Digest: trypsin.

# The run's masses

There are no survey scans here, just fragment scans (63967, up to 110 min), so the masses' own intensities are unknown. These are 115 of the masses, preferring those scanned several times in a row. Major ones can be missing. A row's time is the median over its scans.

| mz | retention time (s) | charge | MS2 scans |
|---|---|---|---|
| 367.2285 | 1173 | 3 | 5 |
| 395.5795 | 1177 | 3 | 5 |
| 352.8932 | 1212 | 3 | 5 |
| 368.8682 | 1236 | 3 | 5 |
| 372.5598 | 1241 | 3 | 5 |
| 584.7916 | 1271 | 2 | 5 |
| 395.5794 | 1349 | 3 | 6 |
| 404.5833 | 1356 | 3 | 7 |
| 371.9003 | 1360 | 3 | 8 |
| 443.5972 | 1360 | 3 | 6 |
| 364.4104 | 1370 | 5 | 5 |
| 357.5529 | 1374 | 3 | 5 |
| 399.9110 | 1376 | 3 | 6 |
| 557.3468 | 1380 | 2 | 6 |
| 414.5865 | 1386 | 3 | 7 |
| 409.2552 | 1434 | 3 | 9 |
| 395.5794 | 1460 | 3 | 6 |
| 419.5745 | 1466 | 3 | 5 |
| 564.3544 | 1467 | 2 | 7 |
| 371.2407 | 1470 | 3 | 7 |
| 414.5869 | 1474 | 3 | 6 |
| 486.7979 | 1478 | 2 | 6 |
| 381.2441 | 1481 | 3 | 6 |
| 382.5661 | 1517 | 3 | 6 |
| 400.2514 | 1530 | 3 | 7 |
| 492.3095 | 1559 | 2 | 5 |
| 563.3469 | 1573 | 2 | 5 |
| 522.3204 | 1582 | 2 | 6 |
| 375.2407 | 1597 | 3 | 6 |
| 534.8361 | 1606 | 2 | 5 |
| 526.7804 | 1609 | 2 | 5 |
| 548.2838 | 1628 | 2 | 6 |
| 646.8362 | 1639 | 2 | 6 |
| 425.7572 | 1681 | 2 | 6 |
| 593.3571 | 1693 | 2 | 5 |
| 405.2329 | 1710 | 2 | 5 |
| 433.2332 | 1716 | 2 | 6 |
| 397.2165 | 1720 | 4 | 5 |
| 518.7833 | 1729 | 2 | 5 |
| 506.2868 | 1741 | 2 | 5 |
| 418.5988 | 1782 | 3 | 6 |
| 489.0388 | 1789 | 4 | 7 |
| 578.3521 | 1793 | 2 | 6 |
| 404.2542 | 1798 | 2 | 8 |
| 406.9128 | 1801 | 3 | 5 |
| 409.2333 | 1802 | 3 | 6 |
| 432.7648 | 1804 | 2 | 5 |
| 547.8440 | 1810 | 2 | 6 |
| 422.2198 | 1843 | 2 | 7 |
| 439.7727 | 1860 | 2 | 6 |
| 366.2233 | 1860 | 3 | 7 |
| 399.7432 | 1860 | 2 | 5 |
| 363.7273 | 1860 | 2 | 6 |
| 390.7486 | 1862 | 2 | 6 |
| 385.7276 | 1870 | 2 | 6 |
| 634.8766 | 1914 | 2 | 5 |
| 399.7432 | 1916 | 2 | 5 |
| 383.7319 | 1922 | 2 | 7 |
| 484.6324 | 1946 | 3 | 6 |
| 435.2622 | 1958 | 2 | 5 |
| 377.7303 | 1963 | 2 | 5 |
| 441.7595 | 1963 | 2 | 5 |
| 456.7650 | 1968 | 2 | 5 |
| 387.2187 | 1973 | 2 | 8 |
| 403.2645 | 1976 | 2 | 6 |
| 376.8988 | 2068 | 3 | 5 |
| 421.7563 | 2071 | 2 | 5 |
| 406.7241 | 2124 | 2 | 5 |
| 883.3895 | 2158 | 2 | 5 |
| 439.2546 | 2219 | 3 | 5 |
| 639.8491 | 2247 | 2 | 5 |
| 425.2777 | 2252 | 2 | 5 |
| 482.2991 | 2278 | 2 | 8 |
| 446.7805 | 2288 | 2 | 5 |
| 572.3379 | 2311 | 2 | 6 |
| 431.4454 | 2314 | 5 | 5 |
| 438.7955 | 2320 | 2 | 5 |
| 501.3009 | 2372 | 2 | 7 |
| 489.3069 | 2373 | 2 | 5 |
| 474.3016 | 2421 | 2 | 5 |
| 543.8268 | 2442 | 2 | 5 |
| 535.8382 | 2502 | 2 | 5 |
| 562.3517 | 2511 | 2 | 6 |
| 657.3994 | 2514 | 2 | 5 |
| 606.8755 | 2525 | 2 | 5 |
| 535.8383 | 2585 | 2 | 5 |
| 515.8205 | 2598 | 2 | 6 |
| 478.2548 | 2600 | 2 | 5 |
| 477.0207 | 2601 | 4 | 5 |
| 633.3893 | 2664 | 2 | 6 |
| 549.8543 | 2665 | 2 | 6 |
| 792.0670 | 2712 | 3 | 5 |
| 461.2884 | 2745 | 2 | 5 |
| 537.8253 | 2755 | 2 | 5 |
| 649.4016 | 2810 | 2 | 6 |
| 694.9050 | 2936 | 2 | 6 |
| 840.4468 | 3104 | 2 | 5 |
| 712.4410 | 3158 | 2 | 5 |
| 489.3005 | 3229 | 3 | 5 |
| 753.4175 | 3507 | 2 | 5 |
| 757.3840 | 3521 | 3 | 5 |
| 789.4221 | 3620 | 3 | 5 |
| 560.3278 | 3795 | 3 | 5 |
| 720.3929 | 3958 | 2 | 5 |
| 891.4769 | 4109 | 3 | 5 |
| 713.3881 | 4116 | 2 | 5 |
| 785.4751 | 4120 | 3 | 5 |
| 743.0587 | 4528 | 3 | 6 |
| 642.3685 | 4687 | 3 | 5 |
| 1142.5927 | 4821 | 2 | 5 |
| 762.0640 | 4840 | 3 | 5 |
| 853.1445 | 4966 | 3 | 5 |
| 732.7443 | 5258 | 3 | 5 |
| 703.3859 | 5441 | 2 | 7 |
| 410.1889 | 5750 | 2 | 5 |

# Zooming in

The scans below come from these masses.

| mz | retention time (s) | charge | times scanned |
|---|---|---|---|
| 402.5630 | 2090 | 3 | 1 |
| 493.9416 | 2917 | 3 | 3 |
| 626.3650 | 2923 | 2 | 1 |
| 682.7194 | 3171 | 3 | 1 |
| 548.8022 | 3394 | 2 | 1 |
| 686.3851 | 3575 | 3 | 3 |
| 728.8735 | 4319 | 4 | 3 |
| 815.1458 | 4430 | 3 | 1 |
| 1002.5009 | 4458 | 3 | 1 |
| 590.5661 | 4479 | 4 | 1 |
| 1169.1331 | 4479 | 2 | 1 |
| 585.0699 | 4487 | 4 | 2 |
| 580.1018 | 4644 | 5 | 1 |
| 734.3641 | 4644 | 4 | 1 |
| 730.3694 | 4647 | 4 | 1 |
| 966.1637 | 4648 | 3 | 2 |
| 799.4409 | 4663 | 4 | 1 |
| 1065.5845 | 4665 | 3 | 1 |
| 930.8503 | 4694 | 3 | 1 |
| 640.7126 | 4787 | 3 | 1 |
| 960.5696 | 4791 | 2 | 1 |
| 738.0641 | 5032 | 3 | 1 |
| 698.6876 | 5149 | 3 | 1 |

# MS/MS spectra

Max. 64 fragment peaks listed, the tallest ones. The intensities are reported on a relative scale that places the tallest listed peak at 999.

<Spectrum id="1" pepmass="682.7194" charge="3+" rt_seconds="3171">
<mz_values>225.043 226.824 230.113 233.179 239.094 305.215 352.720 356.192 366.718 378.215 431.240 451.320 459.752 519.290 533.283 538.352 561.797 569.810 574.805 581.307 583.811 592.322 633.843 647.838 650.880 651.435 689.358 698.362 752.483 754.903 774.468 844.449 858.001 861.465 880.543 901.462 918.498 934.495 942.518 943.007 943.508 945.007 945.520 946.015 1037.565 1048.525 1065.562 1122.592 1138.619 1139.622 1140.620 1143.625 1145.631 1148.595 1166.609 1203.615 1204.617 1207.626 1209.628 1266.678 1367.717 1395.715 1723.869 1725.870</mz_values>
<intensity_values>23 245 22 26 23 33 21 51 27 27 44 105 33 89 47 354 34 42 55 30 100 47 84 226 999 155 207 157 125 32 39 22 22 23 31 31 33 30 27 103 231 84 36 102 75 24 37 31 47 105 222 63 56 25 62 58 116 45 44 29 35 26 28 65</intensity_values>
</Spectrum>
Best match: (tmtpro)-RAAEEGFTQTISK(tmtpro) - very high
Peak identities: y1 +K(tmtpro) 451.32, y2 +S 538.35, y3 +I 651.44, y4 +T 752.48, y5 +Q 880.54, b4^2 366.72, b5 +E 861.47, b5^2 431.24, b6 +G 918.50, b6^2 459.75, b7 +F 1065.56, b7^2 533.28, b8 +T 1166.61, b8^2 583.81, b9^2 +Q 647.84, b10 +T 1395.72, b10^2 698.36, b11^2 +I 754.90, b5-17 844.45, b6-17 901.46, b8-18 1148.60, b8-18^2 574.81, b10-18^2 689.36, a7 1037.57, a8 1138.62, a10 1367.72, intact tag 305.22

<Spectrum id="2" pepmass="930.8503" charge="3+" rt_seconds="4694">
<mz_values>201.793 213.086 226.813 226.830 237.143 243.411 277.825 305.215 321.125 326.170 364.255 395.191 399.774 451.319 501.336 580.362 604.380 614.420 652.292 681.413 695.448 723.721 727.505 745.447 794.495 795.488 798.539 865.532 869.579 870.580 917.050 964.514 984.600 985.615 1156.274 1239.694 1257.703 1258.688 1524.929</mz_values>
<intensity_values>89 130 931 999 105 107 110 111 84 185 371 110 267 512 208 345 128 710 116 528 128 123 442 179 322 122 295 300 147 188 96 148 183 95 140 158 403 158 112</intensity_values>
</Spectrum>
Best match: unknown

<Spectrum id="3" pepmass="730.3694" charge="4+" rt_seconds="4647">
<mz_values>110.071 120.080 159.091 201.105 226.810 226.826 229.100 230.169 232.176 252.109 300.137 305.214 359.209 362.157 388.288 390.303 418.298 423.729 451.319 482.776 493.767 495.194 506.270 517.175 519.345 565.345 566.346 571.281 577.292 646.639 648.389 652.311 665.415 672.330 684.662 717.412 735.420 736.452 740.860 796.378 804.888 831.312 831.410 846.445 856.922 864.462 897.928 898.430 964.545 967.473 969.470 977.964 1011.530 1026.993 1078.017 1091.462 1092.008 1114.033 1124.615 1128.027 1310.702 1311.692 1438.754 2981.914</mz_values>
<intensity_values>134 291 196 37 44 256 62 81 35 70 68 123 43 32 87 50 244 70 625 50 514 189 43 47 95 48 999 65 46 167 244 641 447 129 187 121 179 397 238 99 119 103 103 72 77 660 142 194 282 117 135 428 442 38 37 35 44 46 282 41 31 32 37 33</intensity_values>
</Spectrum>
Best match: (tmtpro)-ITESEFLWQHNQDPMAVDK(tmtpro) plus a sodium ion in place of a proton (+21.982 Da), site not determined - high
Peak identities: y1 +K(tmtpro) 451.32, y2 +D 566.35, y3 +V 665.42, y4 +A 736.45, y6 +PM 964.55, y6^2 482.78, y9^2 +NQD(na) 672.33, y10^2 +H 740.86, y11^2 +Q 804.89, y12^2 +W 897.93, b1 +(tmtpro)-I 418.30, b2 +T 519.35, b3 +E 648.39, b4 +S 735.42, b5 +E 864.46, b6 +F 1011.53, b7 +L 1124.62, b8 +W 1310.70, b9 +Q 1438.75, b13^2 977.96, b15^2 +PM 1092.01, y11-17^2 796.38, b4-18 717.41, b5-18 846.45, a1 390.30, internal PM-28 201.11, internal PM 229.10, internal HN 252.11, internal PMA 300.14, internal HNQD(na) 517.18, immonium H 110.07, immonium F 120.08, immonium W 159.09, intact tag 305.21, y12^2+i 898.43

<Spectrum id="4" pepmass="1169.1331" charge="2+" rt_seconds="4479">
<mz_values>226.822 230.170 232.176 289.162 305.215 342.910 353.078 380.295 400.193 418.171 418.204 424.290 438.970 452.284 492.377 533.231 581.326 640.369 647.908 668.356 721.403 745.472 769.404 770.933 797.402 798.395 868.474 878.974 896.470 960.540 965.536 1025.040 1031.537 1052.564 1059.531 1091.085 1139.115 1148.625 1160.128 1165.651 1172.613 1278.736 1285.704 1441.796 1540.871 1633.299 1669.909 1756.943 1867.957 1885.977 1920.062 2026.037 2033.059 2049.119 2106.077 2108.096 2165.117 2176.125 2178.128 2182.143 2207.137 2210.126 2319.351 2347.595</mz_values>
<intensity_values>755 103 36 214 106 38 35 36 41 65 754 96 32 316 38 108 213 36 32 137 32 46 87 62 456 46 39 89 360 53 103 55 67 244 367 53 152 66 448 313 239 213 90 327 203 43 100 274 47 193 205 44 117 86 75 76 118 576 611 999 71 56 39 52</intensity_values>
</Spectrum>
Best match: (tmtpro)-FESEVYILSK(tmtpro)DEGGR - very high
Peak identities: y3 +GGR 289.16, y4 +E 418.20, y5 +D 533.23, y6 +K(tmtpro) 965.54, y7 +S 1052.56, y8 +L 1165.65, y9 +I 1278.74, y10 +Y 1441.80, y10^2 721.40, y11 +V 1540.87, y11^2 770.93, y12 +E 1669.91, y13 +S 1756.94, y13^2 878.97, y14 +E 1885.98, b1 +(tmtpro)-F 452.28, b2 +E 581.33, b3 +S 668.36, b4 +E 797.40, b5 +V 896.47, b6 +Y 1059.53, b7 +I 1172.61, b8 +L 1285.70, b11 +SK(tmtpro)D 1920.06, b11^2 960.54, b12 +E 2049.12, y4-18 400.19, y8-17 1148.63, y14-18 1867.96, a1 424.29, a3 640.37, a4 769.40, a5 868.47, a6 1031.54, precursor-18^2 1160.13, intact tag 305.22

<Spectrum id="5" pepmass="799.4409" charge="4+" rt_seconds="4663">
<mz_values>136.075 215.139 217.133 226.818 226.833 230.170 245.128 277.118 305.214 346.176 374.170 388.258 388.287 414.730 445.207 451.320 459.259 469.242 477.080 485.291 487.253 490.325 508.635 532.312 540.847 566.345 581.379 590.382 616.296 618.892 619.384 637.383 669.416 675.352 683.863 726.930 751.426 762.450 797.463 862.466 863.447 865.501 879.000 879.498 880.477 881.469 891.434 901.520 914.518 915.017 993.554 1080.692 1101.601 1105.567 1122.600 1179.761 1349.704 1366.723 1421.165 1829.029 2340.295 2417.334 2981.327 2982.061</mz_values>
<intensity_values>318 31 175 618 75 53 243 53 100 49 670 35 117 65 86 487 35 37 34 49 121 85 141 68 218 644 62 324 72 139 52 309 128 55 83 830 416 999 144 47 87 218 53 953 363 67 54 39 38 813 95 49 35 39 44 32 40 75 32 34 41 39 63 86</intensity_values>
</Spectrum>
Best match: (tmtpro)-K(tmtpro)ELTVGTDAAYAPFEIENADK(tmtpro) - very high
Peak identities: y1 +K(tmtpro) 451.32, y2 +D 566.35, y3 +A 637.38, y4 +N 751.43, y5 +E 880.48, y6 +I 993.55, y7 +E 1122.60, y9 +PF 1366.72, y9^2 683.86, b3^2 +(tmtpro)-K(tmtpro)EL 490.33, b4 +T 1080.69, b4^2 540.85, b5 +V 1179.76, b5^2 590.38, b6^2 +G 618.89, b7^2 +T 669.42, b8^2 +D 726.93, b9^2 +A 762.45, b11^2 +AY 879.50, b12 +A 1829.03, b12^2 915.02, b15^2 +PFE 1101.60, y5-18 862.47, y5-17 863.45, y7-17 1105.57, y9-17^2 675.35, b5-18^2 581.38, internal LT 215.14, internal PF-28 217.13, internal PF 245.13, internal FE 277.12, internal PFE 374.17, internal APFE 445.21, internal PFEI 487.25, internal PFEIE 616.30, immonium Y 136.08, intact tag 305.21

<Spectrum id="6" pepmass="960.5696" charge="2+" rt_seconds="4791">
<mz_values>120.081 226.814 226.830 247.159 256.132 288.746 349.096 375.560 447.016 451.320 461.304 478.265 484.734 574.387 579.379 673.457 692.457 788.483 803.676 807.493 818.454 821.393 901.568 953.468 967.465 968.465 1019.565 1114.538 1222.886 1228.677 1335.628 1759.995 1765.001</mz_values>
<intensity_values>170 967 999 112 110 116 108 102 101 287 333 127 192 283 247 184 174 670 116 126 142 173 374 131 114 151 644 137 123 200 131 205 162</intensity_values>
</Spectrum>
Best match: (tmtpro)-GVLVDIPDDIQK(tmtpro) - very high
Peak identities: y1 +K(tmtpro) 451.32, y2 +Q 579.38, y3 +I 692.46, y4 +D 807.49, y6 +PD 1019.57, b2 +(tmtpro)-GV 461.30, b3 +L 574.39, b4 +V 673.46, b5 +D 788.48, b6 +I 901.57, b9 +PDD 1228.68

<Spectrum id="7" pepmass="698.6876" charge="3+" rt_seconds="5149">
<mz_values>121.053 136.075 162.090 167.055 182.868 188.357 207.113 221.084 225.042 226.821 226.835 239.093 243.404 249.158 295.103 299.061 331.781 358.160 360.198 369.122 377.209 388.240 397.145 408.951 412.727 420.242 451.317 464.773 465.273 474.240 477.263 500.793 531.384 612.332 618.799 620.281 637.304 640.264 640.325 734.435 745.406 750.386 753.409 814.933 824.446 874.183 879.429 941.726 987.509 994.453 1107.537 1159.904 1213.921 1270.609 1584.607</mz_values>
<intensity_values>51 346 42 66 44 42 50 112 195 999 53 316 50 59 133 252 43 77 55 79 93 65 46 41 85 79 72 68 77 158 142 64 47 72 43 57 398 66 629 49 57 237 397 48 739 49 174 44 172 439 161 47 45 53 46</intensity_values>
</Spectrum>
Best match: (tmtpro)-DGYIAYIDELYNANR - very high
Peak identities: y3 +ANR 360.20, y4 +N 474.24, y5 +Y 637.30, y6 +L 750.39, y7 +E 879.43, y8 +D 994.45, y9 +I 1107.54, y10 +Y 1270.61, b1 +(tmtpro)-D 420.24, b2 +G 477.26, b3 +Y 640.33, b4 +I 753.41, b5 +A 824.45, b6 +Y 987.51, y5-17 620.28, a3 612.33, internal IDE 358.16, immonium Y 136.08

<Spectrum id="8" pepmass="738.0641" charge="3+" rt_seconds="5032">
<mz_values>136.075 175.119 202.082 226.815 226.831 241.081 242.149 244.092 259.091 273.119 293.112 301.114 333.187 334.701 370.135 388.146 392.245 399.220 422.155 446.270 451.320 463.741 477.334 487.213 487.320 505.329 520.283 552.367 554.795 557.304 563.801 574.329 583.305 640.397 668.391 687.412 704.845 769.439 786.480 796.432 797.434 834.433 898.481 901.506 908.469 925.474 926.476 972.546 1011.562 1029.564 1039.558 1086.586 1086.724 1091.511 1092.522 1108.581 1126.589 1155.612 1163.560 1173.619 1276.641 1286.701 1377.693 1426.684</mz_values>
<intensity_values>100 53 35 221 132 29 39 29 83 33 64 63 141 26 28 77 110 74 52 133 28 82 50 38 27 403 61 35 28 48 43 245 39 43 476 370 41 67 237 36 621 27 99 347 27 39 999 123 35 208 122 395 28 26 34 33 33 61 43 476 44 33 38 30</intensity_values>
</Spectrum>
Best match: (tmtpro)-SIYEELSGGADVIQLGTR - very high
Peak identities: y1 +R 175.12, y3 +GT 333.19, y4 +L 446.27, y5 +Q 574.33, y6 +I 687.41, y7 +V 786.48, y8 +D 901.51, y9 +A 972.55, y10 +G 1029.56, y11 +G 1086.59, y12 +S 1173.62, y13 +L 1286.70, b1 +(tmtpro)-S 392.25, b2 +I 505.33, b3 +Y 668.39, b4 +E 797.43, b5 +E 926.48, b6 +L 1039.56, b7 +S 1126.59, y5-17 557.30, y10-18 1011.56, y12-18 1155.61, b2-18 487.32, b5-18 908.47, b7-18 1108.58, a2 477.33, a3 640.40, a4 769.44, a5 898.48, internal SGG 202.08, internal EE-18 241.08, internal IQ 242.15, internal GAD 244.09, internal EE 259.09, internal SGGA 273.12, internal YE 293.11, internal GGAD 301.11, internal ADVI 399.22, internal YEE 422.16, immonium Y 136.08

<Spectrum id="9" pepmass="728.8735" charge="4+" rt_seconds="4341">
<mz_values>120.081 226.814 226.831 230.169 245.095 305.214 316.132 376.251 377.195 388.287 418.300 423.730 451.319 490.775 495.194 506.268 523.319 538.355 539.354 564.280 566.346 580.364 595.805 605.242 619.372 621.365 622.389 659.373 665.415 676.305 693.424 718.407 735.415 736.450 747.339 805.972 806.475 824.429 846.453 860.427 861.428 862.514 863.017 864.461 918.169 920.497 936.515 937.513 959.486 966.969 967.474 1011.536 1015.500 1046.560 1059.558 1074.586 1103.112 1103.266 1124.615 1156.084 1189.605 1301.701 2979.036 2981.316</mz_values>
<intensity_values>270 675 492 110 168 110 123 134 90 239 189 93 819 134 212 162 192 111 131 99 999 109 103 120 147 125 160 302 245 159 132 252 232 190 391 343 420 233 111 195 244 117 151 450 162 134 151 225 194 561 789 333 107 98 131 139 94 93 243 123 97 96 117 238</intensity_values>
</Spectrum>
Compared with scan 3, this peptide measures about 5.98 Da lighter. The peaks in common include scan 3's b4, b5, b6, b7, y1, y2, y3 and y4.
Best match: (tmtpro)-ITESEFLWQHNQDPM(ox)AVDK(tmtpro) - very high
Peak identities: y1 +K(tmtpro) 451.32, y2 +D 566.35, y3 +V 665.42, y4 +A 736.45, y6^2 +PM(ox) 490.78, b1 +(tmtpro)-I 418.30, b4 +TES 735.42, b5 +E 864.46, b6 +F 1011.54, b7 +L 1124.62, b13^2 966.97, b14^2 +P 1015.50, b5-18 846.45, internal PM(ox)A 316.13, internal HNQD 495.19, immonium F 120.08, intact tag 305.21, b13^2+i 967.47
Likely also present: (tmtpro)-AFVAGADIK(tmtpro)EIHDLDEEK(tmtpro) (4+, m/z 728.91): b2 523.32, y2 580.36, b3 622.39, b4 693.42, y4 824.43, b7 936.52, y5 937.51, y7 1189.61

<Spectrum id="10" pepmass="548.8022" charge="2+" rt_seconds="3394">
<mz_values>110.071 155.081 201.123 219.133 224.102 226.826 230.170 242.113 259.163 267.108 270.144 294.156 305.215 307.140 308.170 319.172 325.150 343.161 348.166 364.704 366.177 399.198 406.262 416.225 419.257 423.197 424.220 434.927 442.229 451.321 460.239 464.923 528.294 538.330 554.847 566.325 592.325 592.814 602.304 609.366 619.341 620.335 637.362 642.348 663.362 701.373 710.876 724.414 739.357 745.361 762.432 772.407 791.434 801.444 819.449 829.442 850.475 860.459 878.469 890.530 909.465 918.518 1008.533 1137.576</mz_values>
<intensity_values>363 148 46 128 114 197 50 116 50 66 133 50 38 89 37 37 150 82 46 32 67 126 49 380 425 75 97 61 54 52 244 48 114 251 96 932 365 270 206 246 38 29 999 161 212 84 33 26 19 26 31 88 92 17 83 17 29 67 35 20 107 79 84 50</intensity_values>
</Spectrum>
Best match: (tmtpro)-NFAPGSTV - high
Peak identities: y2 +TV 219.13, y5 +PGS 460.24, b1 +(tmtpro)-N 419.26, b2 +F 566.33, b3 +A 637.36, b5 +PG 791.43, b6 +S 878.47, y2-18 201.12, y5-18 442.23, b3-17 620.34, b6-18 860.46, a2 538.33, a3 609.37, a6 850.48, internal PG 155.08, internal PGS-18 224.10, internal PGS 242.11, internal PGST 343.16, intact tag 305.22
Likely also present: (tmtpro)-TADAVGVHEVHAVWPGSR (4+, m/z 548.79): y3 319.17, y4 416.23, b3 592.33, y5 602.30, b4 663.36, y6 701.37, b5 762.43, y7 772.41, b6 819.45, y8 909.47, b7 918.52, y9 1008.53, y10 1137.58

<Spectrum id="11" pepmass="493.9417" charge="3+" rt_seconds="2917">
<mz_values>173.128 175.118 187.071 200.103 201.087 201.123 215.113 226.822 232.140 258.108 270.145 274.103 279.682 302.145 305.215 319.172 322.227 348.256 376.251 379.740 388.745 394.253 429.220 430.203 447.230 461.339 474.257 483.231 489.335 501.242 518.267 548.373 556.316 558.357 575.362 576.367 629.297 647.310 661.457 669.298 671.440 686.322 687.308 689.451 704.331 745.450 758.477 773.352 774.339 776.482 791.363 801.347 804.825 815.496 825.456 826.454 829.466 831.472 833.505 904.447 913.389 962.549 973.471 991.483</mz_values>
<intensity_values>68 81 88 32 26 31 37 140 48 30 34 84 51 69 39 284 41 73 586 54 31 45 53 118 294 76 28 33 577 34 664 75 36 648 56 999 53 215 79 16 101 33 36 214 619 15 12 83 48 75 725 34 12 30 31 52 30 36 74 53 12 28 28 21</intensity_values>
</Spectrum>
Best match: (tmtpro)-AISLSGEAQSGR - very high
Peak identities: y1 +R 175.12, y2 +G 232.14, y3 +S 319.17, y4 +Q 447.23, y5 +A 518.27, y6 +E 647.31, y7 +G 704.33, y8 +S 791.36, y9 +L 904.45, y10 +S 991.48, b1 +(tmtpro)-A 376.25, b2 +I 489.34, b3 +S 576.37, b4 +L 689.45, b5 +S 776.48, b6 +G 833.51, b7 +E 962.55, y2-17 215.11, y3-17 302.15, y4-18 429.22, y4-17 430.20, y5-17 501.24, y6-18 629.30, y7-18 686.32, y7-17 687.31, y8-18 773.35, y8-17 774.34, y10-18 973.47, b3-18 558.36, b4-18 671.44, b5-18 758.48, b6-18 815.50, a1 348.26, a2 461.34, a3 548.37, a4 661.46, internal IS-28 173.13, internal GE 187.07, internal AQ 200.10, internal EA 201.09, internal IS 201.12, internal GEA 258.11, internal SGE 274.10, intact tag 305.22

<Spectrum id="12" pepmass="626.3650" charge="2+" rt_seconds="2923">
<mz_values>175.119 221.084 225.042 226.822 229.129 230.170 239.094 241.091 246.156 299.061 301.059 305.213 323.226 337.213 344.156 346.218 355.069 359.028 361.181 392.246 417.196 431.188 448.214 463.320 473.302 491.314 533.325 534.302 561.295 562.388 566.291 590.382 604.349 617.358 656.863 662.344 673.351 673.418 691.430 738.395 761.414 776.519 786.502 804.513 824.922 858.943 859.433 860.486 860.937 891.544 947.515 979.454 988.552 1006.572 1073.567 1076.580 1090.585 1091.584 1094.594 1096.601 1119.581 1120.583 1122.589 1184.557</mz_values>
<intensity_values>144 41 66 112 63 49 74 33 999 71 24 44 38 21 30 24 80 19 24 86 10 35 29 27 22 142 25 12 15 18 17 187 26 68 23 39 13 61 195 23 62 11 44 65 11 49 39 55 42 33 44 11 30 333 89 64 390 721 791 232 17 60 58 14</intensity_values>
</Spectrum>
Best match: (tmtpro)-SVVTISDAR - very high
Peak identities: y1 +R 175.12, y2 +A 246.16, y3 +D 361.18, y4 +S 448.21, y5 +I 561.30, y6 +T 662.34, y7 +V 761.41, y8 +V 860.49, b1 +(tmtpro)-S 392.25, b2 +V 491.31, b3 +V 590.38, b4 +T 691.43, b5 +I 804.51, b6 +S 891.54, b7 +D 1006.57, y2-17 229.13, y3-17 344.16, y4-17 431.19, b2-18 473.30, b4-18 673.42, b5-18 786.50, b7-18 988.55, a2 463.32, a3 562.39, a5 776.52, precursor-18^2 617.36, internal TISD 417.20, intact tag 305.21

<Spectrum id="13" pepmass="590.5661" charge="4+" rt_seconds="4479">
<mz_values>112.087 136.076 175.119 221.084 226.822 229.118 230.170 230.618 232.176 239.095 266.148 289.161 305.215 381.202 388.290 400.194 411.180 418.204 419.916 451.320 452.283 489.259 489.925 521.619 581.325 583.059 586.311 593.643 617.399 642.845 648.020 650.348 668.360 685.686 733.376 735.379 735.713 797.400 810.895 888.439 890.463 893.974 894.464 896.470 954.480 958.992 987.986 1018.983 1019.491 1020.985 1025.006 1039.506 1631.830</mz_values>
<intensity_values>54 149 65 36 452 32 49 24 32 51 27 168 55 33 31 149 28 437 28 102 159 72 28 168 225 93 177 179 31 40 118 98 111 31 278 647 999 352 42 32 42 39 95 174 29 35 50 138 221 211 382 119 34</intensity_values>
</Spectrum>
Relative to scan 4, the neutral mass is about 21.98 Da heavier. Recurring here: scan 4's b1, b2, b3, b4, b5, y3 and y4.
Best match: (tmtpro)-FESEVYILSK(tmtpro)DEGGR with a sodium ion in place of a proton (+21.982 Da) (unlocalised) - high
Peak identities: y1 +R 175.12, y3 +GG 289.16, y4 +E 418.20, y11^3 521.62, y13^3 +SE 593.64, y14^2 +E 954.48, b1 +(tmtpro)-F 452.28, b2 +E 581.33, b3 +S 668.36, b4 +E 797.40, b5 +V 896.47, y4-18 400.19, b3-18 650.35, precursor-17^4 586.31, immonium R-17 112.09, immonium Y 136.08, intact tag 305.22

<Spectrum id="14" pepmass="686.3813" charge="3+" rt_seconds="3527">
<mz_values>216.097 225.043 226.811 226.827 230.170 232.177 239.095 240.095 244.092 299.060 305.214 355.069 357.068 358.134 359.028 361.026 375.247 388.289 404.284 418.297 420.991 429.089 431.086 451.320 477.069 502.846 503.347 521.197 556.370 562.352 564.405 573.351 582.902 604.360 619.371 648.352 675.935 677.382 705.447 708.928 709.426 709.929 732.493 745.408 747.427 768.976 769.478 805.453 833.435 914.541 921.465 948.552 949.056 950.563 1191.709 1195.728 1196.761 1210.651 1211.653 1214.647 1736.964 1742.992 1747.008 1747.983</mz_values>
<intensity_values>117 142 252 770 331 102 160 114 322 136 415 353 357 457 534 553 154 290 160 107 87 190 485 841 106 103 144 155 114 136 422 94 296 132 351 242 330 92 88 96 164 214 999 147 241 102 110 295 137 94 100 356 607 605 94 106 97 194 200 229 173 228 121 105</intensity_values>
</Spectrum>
Best match: NENYWGEK(tmtpro)PAIK(tmtpro) - very high
Peak identities: y1 +K(tmtpro) 451.32, y2 +I 564.41, y4 +PA 732.49, y5^2 +K(tmtpro) 582.90, y7^2 +GE 675.94, y8^2 +W 768.98, b2 +NE 244.09, b3 +N 358.13, b4 +Y 521.20, a2 216.10, internal GEK(tmtpro) 619.37, internal WGEK(tmtpro) 805.45, intact tag 305.21, y8^2+i 769.48

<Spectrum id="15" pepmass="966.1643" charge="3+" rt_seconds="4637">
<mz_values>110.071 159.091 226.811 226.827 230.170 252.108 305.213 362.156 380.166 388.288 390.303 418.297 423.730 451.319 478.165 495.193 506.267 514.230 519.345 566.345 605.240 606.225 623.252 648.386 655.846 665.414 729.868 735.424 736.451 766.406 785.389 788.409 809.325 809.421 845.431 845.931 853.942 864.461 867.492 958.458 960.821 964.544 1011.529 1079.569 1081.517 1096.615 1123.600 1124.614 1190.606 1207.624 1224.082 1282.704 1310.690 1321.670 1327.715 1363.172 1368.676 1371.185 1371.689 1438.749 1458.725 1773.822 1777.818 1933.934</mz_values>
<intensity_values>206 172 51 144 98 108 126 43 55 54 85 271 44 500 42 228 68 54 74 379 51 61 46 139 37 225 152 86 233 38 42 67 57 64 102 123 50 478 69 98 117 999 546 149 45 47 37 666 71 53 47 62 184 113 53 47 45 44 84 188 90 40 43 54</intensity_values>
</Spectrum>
Against scan 9, the neutral mass is about 15.99 Da lighter. Shared peaks include scan 9's b4, b5, b6, b7, y1, y2, y3 and y4.
Best match: (tmtpro)-ITESEFLWQHNQDPMAVDK(tmtpro) - very high
Peak identities: y1 +K(tmtpro) 451.32, y2 +D 566.35, y3 +V 665.41, y4 +A 736.45, y5 +M 867.49, y6 +P 964.54, y7 +D 1079.57, y8 +Q 1207.62, y9 +N 1321.67, y10 +H 1458.73, y10^2 729.87, b1 +(tmtpro)-I 418.30, b2 +T 519.35, b3 +E 648.39, b4 +S 735.42, b5 +E 864.46, b6 +F 1011.53, b7 +L 1124.61, b8 +W 1310.69, b9 +Q 1438.75, b10^2 +H 788.41, b11^2 +N 845.43, y8-17 1190.61, y11-17^2 785.39, b13-17^2 958.46, a1 390.30, a7 1096.62, a8 1282.70, internal HN 252.11, internal QHN 380.17, internal HNQD 495.19, internal PMAVD 514.23, immonium H 110.07, immonium W 159.09, intact tag 305.21, b11^2+i 845.93

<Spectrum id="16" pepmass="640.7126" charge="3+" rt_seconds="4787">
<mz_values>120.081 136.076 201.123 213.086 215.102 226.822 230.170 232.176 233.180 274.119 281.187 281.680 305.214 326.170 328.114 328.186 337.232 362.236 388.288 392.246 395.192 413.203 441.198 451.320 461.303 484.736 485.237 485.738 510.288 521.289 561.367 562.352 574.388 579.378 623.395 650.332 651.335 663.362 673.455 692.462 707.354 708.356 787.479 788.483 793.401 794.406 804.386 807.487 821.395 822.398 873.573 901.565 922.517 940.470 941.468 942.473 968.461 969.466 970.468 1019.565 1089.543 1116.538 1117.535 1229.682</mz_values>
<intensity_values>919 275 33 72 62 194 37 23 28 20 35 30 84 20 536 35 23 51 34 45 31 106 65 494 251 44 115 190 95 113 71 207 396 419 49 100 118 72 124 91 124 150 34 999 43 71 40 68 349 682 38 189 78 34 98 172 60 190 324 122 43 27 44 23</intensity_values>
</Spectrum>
Same neutral mass as scan 6, at another charge and at about the same time. Recurring here: that scan's b4, b5, b6, y1, y2, y3, y4 and y6.
Best match: (tmtpro)-GVLVDIPDDIQK(tmtpro) - very high
Peak identities: y1 +K(tmtpro) 451.32, y2 +Q 579.38, y3 +I 692.46, y4 +D 807.49, y5 +D 922.52, y6 +P 1019.57, y6^2 510.29, b1 +(tmtpro)-G 362.24, b2 +V 461.30, b3 +L 574.39, b4 +V 673.46, b5 +D 788.48, b6 +I 901.57, y2-18 561.37, y2-17 562.35, y2-17^2 281.68, a6 873.57, internal DIP 326.17, internal PDD 328.11, internal LVD 328.19, internal DIPD 441.20, intact tag 305.21

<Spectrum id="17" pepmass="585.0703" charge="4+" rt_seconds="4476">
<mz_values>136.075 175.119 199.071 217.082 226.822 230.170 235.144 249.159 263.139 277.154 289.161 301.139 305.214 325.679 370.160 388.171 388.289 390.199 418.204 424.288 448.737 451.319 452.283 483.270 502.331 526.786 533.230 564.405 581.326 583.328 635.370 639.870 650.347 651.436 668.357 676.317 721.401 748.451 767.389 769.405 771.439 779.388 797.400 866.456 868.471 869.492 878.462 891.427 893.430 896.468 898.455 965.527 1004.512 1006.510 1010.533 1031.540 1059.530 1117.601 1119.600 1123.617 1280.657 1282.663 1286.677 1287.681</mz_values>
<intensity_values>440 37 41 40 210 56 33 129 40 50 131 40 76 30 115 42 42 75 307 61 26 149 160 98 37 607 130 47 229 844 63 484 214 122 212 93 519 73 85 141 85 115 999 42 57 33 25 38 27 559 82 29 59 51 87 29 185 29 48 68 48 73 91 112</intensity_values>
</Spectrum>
Same neutral mass as scan 4, in a different charge state and at about the same time. Recurring here: scan 4's b4, b5, b6, y3, y4, y5, y6 and y10^2.
Best match: (tmtpro)-FESEVYILSK(tmtpro)DEGGR - very high
Peak identities: y1 +R 175.12, y3 +GG 289.16, y4 +E 418.20, y5 +D 533.23, y6 +K(tmtpro) 965.53, y6^2 483.27, y7^2 +S 526.79, y8^2 +L 583.33, y9^2 +I 639.87, y10^2 +Y 721.40, b1 +(tmtpro)-F 452.28, b2 +E 581.33, b3 +S 668.36, b4 +E 797.40, b5 +V 896.47, b6 +Y 1059.53, b3-18 650.35, b4-18 779.39, b5-18 878.46, a1 424.29, a4 769.41, a5 868.47, a6 1031.54, internal ES-18 199.07, internal ES 217.08, internal VY-28 235.14, internal YI-28 249.16, internal VY 263.14, internal YI 277.15, internal SK(tmtpro)D 635.37, internal LSK(tmtpro)D 748.45, immonium Y 136.08, intact tag 305.21

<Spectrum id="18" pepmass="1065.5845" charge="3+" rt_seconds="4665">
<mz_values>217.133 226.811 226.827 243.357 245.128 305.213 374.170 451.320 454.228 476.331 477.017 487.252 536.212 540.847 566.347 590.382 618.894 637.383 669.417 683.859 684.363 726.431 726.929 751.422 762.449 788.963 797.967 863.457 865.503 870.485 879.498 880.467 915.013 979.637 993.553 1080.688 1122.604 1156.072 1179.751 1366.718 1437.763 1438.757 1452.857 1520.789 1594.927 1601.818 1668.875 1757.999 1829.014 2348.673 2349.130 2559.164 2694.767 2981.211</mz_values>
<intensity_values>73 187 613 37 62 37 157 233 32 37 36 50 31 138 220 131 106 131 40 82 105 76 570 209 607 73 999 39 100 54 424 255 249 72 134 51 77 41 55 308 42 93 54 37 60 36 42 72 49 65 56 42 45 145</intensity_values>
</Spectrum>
The same neutral mass as scan 5, in a different charge state and at about the same time. Recurring here: that scan's y2, y3, y4, y5, y6, y7, y9 and y9^2.
Best match: (tmtpro)-K(tmtpro)ELTVGTDAAYAPFEIENADK(tmtpro) - very high
Peak identities: y1 +K(tmtpro) 451.32, y2 +D 566.35, y3 +A 637.38, y4 +N 751.42, y5 +E 880.47, y6 +I 993.55, y7 +E 1122.60, y9 +PF 1366.72, y9^2 683.86, y10 +A 1437.76, b3 +(tmtpro)-K(tmtpro)EL 979.64, b4 +T 1080.69, b4^2 540.85, b5 +V 1179.75, b5^2 590.38, b6^2 +G 618.89, b7^2 +T 669.42, b8 +D 1452.86, b8^2 726.93, b9^2 +A 762.45, b10 +A 1594.93, b10^2 797.97, b11 +Y 1758.00, b11^2 879.50, b12 +A 1829.01, b12^2 915.01, b10-18^2 788.96, b11-18^2 870.49, internal PF-28 217.13, internal PF 245.13, internal PFE 374.17, internal PFEI 487.25, intact tag 305.21, y9^2+i 684.36

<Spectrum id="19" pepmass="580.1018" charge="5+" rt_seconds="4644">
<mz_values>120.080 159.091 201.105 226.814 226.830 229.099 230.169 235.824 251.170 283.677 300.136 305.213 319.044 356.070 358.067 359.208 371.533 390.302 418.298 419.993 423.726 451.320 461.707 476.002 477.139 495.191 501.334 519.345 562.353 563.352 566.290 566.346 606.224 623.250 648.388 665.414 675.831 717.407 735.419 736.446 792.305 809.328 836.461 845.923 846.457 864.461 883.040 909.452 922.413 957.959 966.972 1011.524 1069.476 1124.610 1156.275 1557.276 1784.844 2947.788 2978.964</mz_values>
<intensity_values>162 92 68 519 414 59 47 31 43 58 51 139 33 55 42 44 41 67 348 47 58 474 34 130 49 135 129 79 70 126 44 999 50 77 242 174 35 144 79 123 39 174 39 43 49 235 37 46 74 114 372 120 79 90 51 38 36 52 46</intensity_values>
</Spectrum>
Same neutral mass as scan 15, in a different charge state and at about the same time. Shared peaks include scan 15's b4, b5, b6, b7, y1, y2, y3 and y4.
Best match: (tmtpro)-ITESEFLWQHNQDPMAVDK(tmtpro) - very high
Peak identities: y1 +K(tmtpro) 451.32, y2 +D 566.35, y2^2 283.68, y3 +V 665.41, y4 +A 736.45, b1 +(tmtpro)-I 418.30, b2 +T 519.35, b3 +E 648.39, b4 +S 735.42, b5 +E 864.46, b6 +F 1011.52, b7 +L 1124.61, b12^2 909.45, b13^2 +D 966.97, b2-18 501.33, b4-18 717.41, b5-18 846.46, b13-18^2 957.96, a1 390.30, internal PM-28 201.11, internal PM 229.10, internal PMA 300.14, internal HNQD 495.19, immonium F 120.08, immonium W 159.09, intact tag 305.21

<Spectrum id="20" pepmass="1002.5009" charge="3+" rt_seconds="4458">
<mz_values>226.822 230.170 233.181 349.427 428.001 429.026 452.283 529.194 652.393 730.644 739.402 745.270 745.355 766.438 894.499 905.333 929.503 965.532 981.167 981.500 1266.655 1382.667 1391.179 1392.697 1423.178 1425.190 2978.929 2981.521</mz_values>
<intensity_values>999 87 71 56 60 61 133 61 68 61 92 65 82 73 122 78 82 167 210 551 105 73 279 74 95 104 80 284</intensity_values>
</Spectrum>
Best match: (tmtpro)-FSINQAWDM(ox)DVEEAQK(tmtpro)NEAR - high
Peak identities: y10^2 739.40, b1 +(tmtpro)-F 452.28, b3 +SI 652.39, b4 +N 766.44, b5 +Q 894.50, b6 +A 965.53, b8 +WD 1266.66, precursor-64^3 981.17, precursor-64^3+i 981.50

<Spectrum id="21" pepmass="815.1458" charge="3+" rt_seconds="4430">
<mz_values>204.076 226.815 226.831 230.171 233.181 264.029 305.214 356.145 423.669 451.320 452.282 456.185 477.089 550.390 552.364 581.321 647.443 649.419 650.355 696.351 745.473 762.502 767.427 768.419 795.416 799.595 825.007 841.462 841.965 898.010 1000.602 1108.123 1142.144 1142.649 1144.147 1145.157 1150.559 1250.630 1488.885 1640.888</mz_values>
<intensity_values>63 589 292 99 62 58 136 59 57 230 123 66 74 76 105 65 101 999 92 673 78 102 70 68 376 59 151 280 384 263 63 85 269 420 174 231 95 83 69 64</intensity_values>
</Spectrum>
Best match: (tmtpro)-FEDVPEEVK(tmtpro)IPTK(tmtpro) - very high
Peak identities: y1 +K(tmtpro) 451.32, y2 +T 552.36, y3 +P 649.42, y4 +I 762.50, y6^2 +VK(tmtpro) 647.44, y9^2 +PEE 825.01, b1 +(tmtpro)-F 452.28, b2 +E 581.32, b3 +D 696.35, b4 +V 795.42, b7 +PEE 1150.56, b9^2 +VK(tmtpro) 841.46, b10^2 +I 898.01, y4-17 745.47, a4 767.43, internal PEE 356.15, internal PEEVK(tmtpro)I 1000.60, intact tag 305.21, b9^2+i 841.97

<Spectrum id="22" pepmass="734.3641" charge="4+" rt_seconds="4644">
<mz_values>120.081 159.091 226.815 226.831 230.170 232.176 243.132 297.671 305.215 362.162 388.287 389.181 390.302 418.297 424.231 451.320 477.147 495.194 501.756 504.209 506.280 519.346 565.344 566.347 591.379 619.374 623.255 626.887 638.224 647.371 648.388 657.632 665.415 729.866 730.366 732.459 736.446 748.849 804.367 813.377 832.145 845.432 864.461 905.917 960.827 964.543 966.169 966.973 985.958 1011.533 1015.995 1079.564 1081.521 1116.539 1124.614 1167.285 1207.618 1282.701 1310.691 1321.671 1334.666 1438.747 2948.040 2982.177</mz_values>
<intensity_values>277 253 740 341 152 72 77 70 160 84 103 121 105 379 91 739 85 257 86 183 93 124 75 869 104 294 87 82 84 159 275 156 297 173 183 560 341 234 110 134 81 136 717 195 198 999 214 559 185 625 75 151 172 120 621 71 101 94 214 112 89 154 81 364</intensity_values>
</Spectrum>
Best match: no confident match

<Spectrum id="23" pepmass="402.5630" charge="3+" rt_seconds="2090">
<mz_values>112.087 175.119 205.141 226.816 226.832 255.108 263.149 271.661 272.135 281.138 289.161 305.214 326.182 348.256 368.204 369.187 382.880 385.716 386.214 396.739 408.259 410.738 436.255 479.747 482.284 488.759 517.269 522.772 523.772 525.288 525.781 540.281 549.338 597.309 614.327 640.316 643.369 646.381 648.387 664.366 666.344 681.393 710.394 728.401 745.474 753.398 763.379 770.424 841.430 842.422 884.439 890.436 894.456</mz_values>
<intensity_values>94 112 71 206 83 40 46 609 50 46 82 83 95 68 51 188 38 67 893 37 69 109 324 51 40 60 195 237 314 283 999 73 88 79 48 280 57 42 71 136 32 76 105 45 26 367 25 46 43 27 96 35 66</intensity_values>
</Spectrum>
Best match: (tmtpro)-MIDRPGGR - very high
Peak identities: y1 +R 175.12, y3 +GG 289.16, y4 +P 386.21, y5^2 +R 271.66, y7 +ID 770.42, y7^2 385.72, b1 +(tmtpro)-M 436.26, b2 +I 549.34, b3 +D 664.37, b4^2 +R 410.74, y3-17 272.14, y4-18 368.20, y4-17 369.19, y5-17 525.29, y5-17^2 263.15, y6-17 640.32, y7-17 753.40, a1 408.26, immonium R-17 112.09, intact tag 305.21

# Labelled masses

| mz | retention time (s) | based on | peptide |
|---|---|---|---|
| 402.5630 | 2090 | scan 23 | (tmtpro)-MIDRPGGR |
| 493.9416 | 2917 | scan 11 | (tmtpro)-AISLSGEAQSGR |
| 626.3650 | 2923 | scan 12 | (tmtpro)-SVVTISDAR |
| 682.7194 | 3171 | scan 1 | (tmtpro)-RAAEEGFTQTISK(tmtpro) |
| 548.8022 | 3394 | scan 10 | (tmtpro)-NFAPGSTV |
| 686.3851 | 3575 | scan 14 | NENYWGEK(tmtpro)PAIK(tmtpro) |
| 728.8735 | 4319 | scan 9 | (tmtpro)-ITESEFLWQHNQDPM(ox)AVDK(tmtpro) |
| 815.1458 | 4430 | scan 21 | (tmtpro)-FEDVPEEVK(tmtpro)IPTK(tmtpro) |
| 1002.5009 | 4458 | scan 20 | (tmtpro)-FSINQAWDM(ox)DVEEAQK(tmtpro)NEAR |
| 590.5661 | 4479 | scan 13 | (tmtpro)-FESEVYILSK(tmtpro)DEGGR with a sodium ion in place of a proton (+21.982 Da) (unlocalised) |
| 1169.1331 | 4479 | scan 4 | (tmtpro)-FESEVYILSK(tmtpro)DEGGR |
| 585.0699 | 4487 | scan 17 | (tmtpro)-FESEVYILSK(tmtpro)DEGGR |
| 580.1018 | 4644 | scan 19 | (tmtpro)-ITESEFLWQHNQDPMAVDK(tmtpro) |
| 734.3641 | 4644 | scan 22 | unknown |
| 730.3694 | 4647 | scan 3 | (tmtpro)-ITESEFLWQHNQDPMAVDK(tmtpro) plus a sodium ion in place of a proton (+21.982 Da), site not determined |
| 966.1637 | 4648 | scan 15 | (tmtpro)-ITESEFLWQHNQDPMAVDK(tmtpro) |
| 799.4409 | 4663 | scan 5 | (tmtpro)-K(tmtpro)ELTVGTDAAYAPFEIENADK(tmtpro) |
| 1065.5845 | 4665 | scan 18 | (tmtpro)-K(tmtpro)ELTVGTDAAYAPFEIENADK(tmtpro) |
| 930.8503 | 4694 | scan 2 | unknown |
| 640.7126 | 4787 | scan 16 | (tmtpro)-GVLVDIPDDIQK(tmtpro) |
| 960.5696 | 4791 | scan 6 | (tmtpro)-GVLVDIPDDIQK(tmtpro) |
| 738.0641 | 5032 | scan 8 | (tmtpro)-SIYEELSGGADVIQLGTR |
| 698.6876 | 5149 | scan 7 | (tmtpro)-DGYIAYIDELYNANR |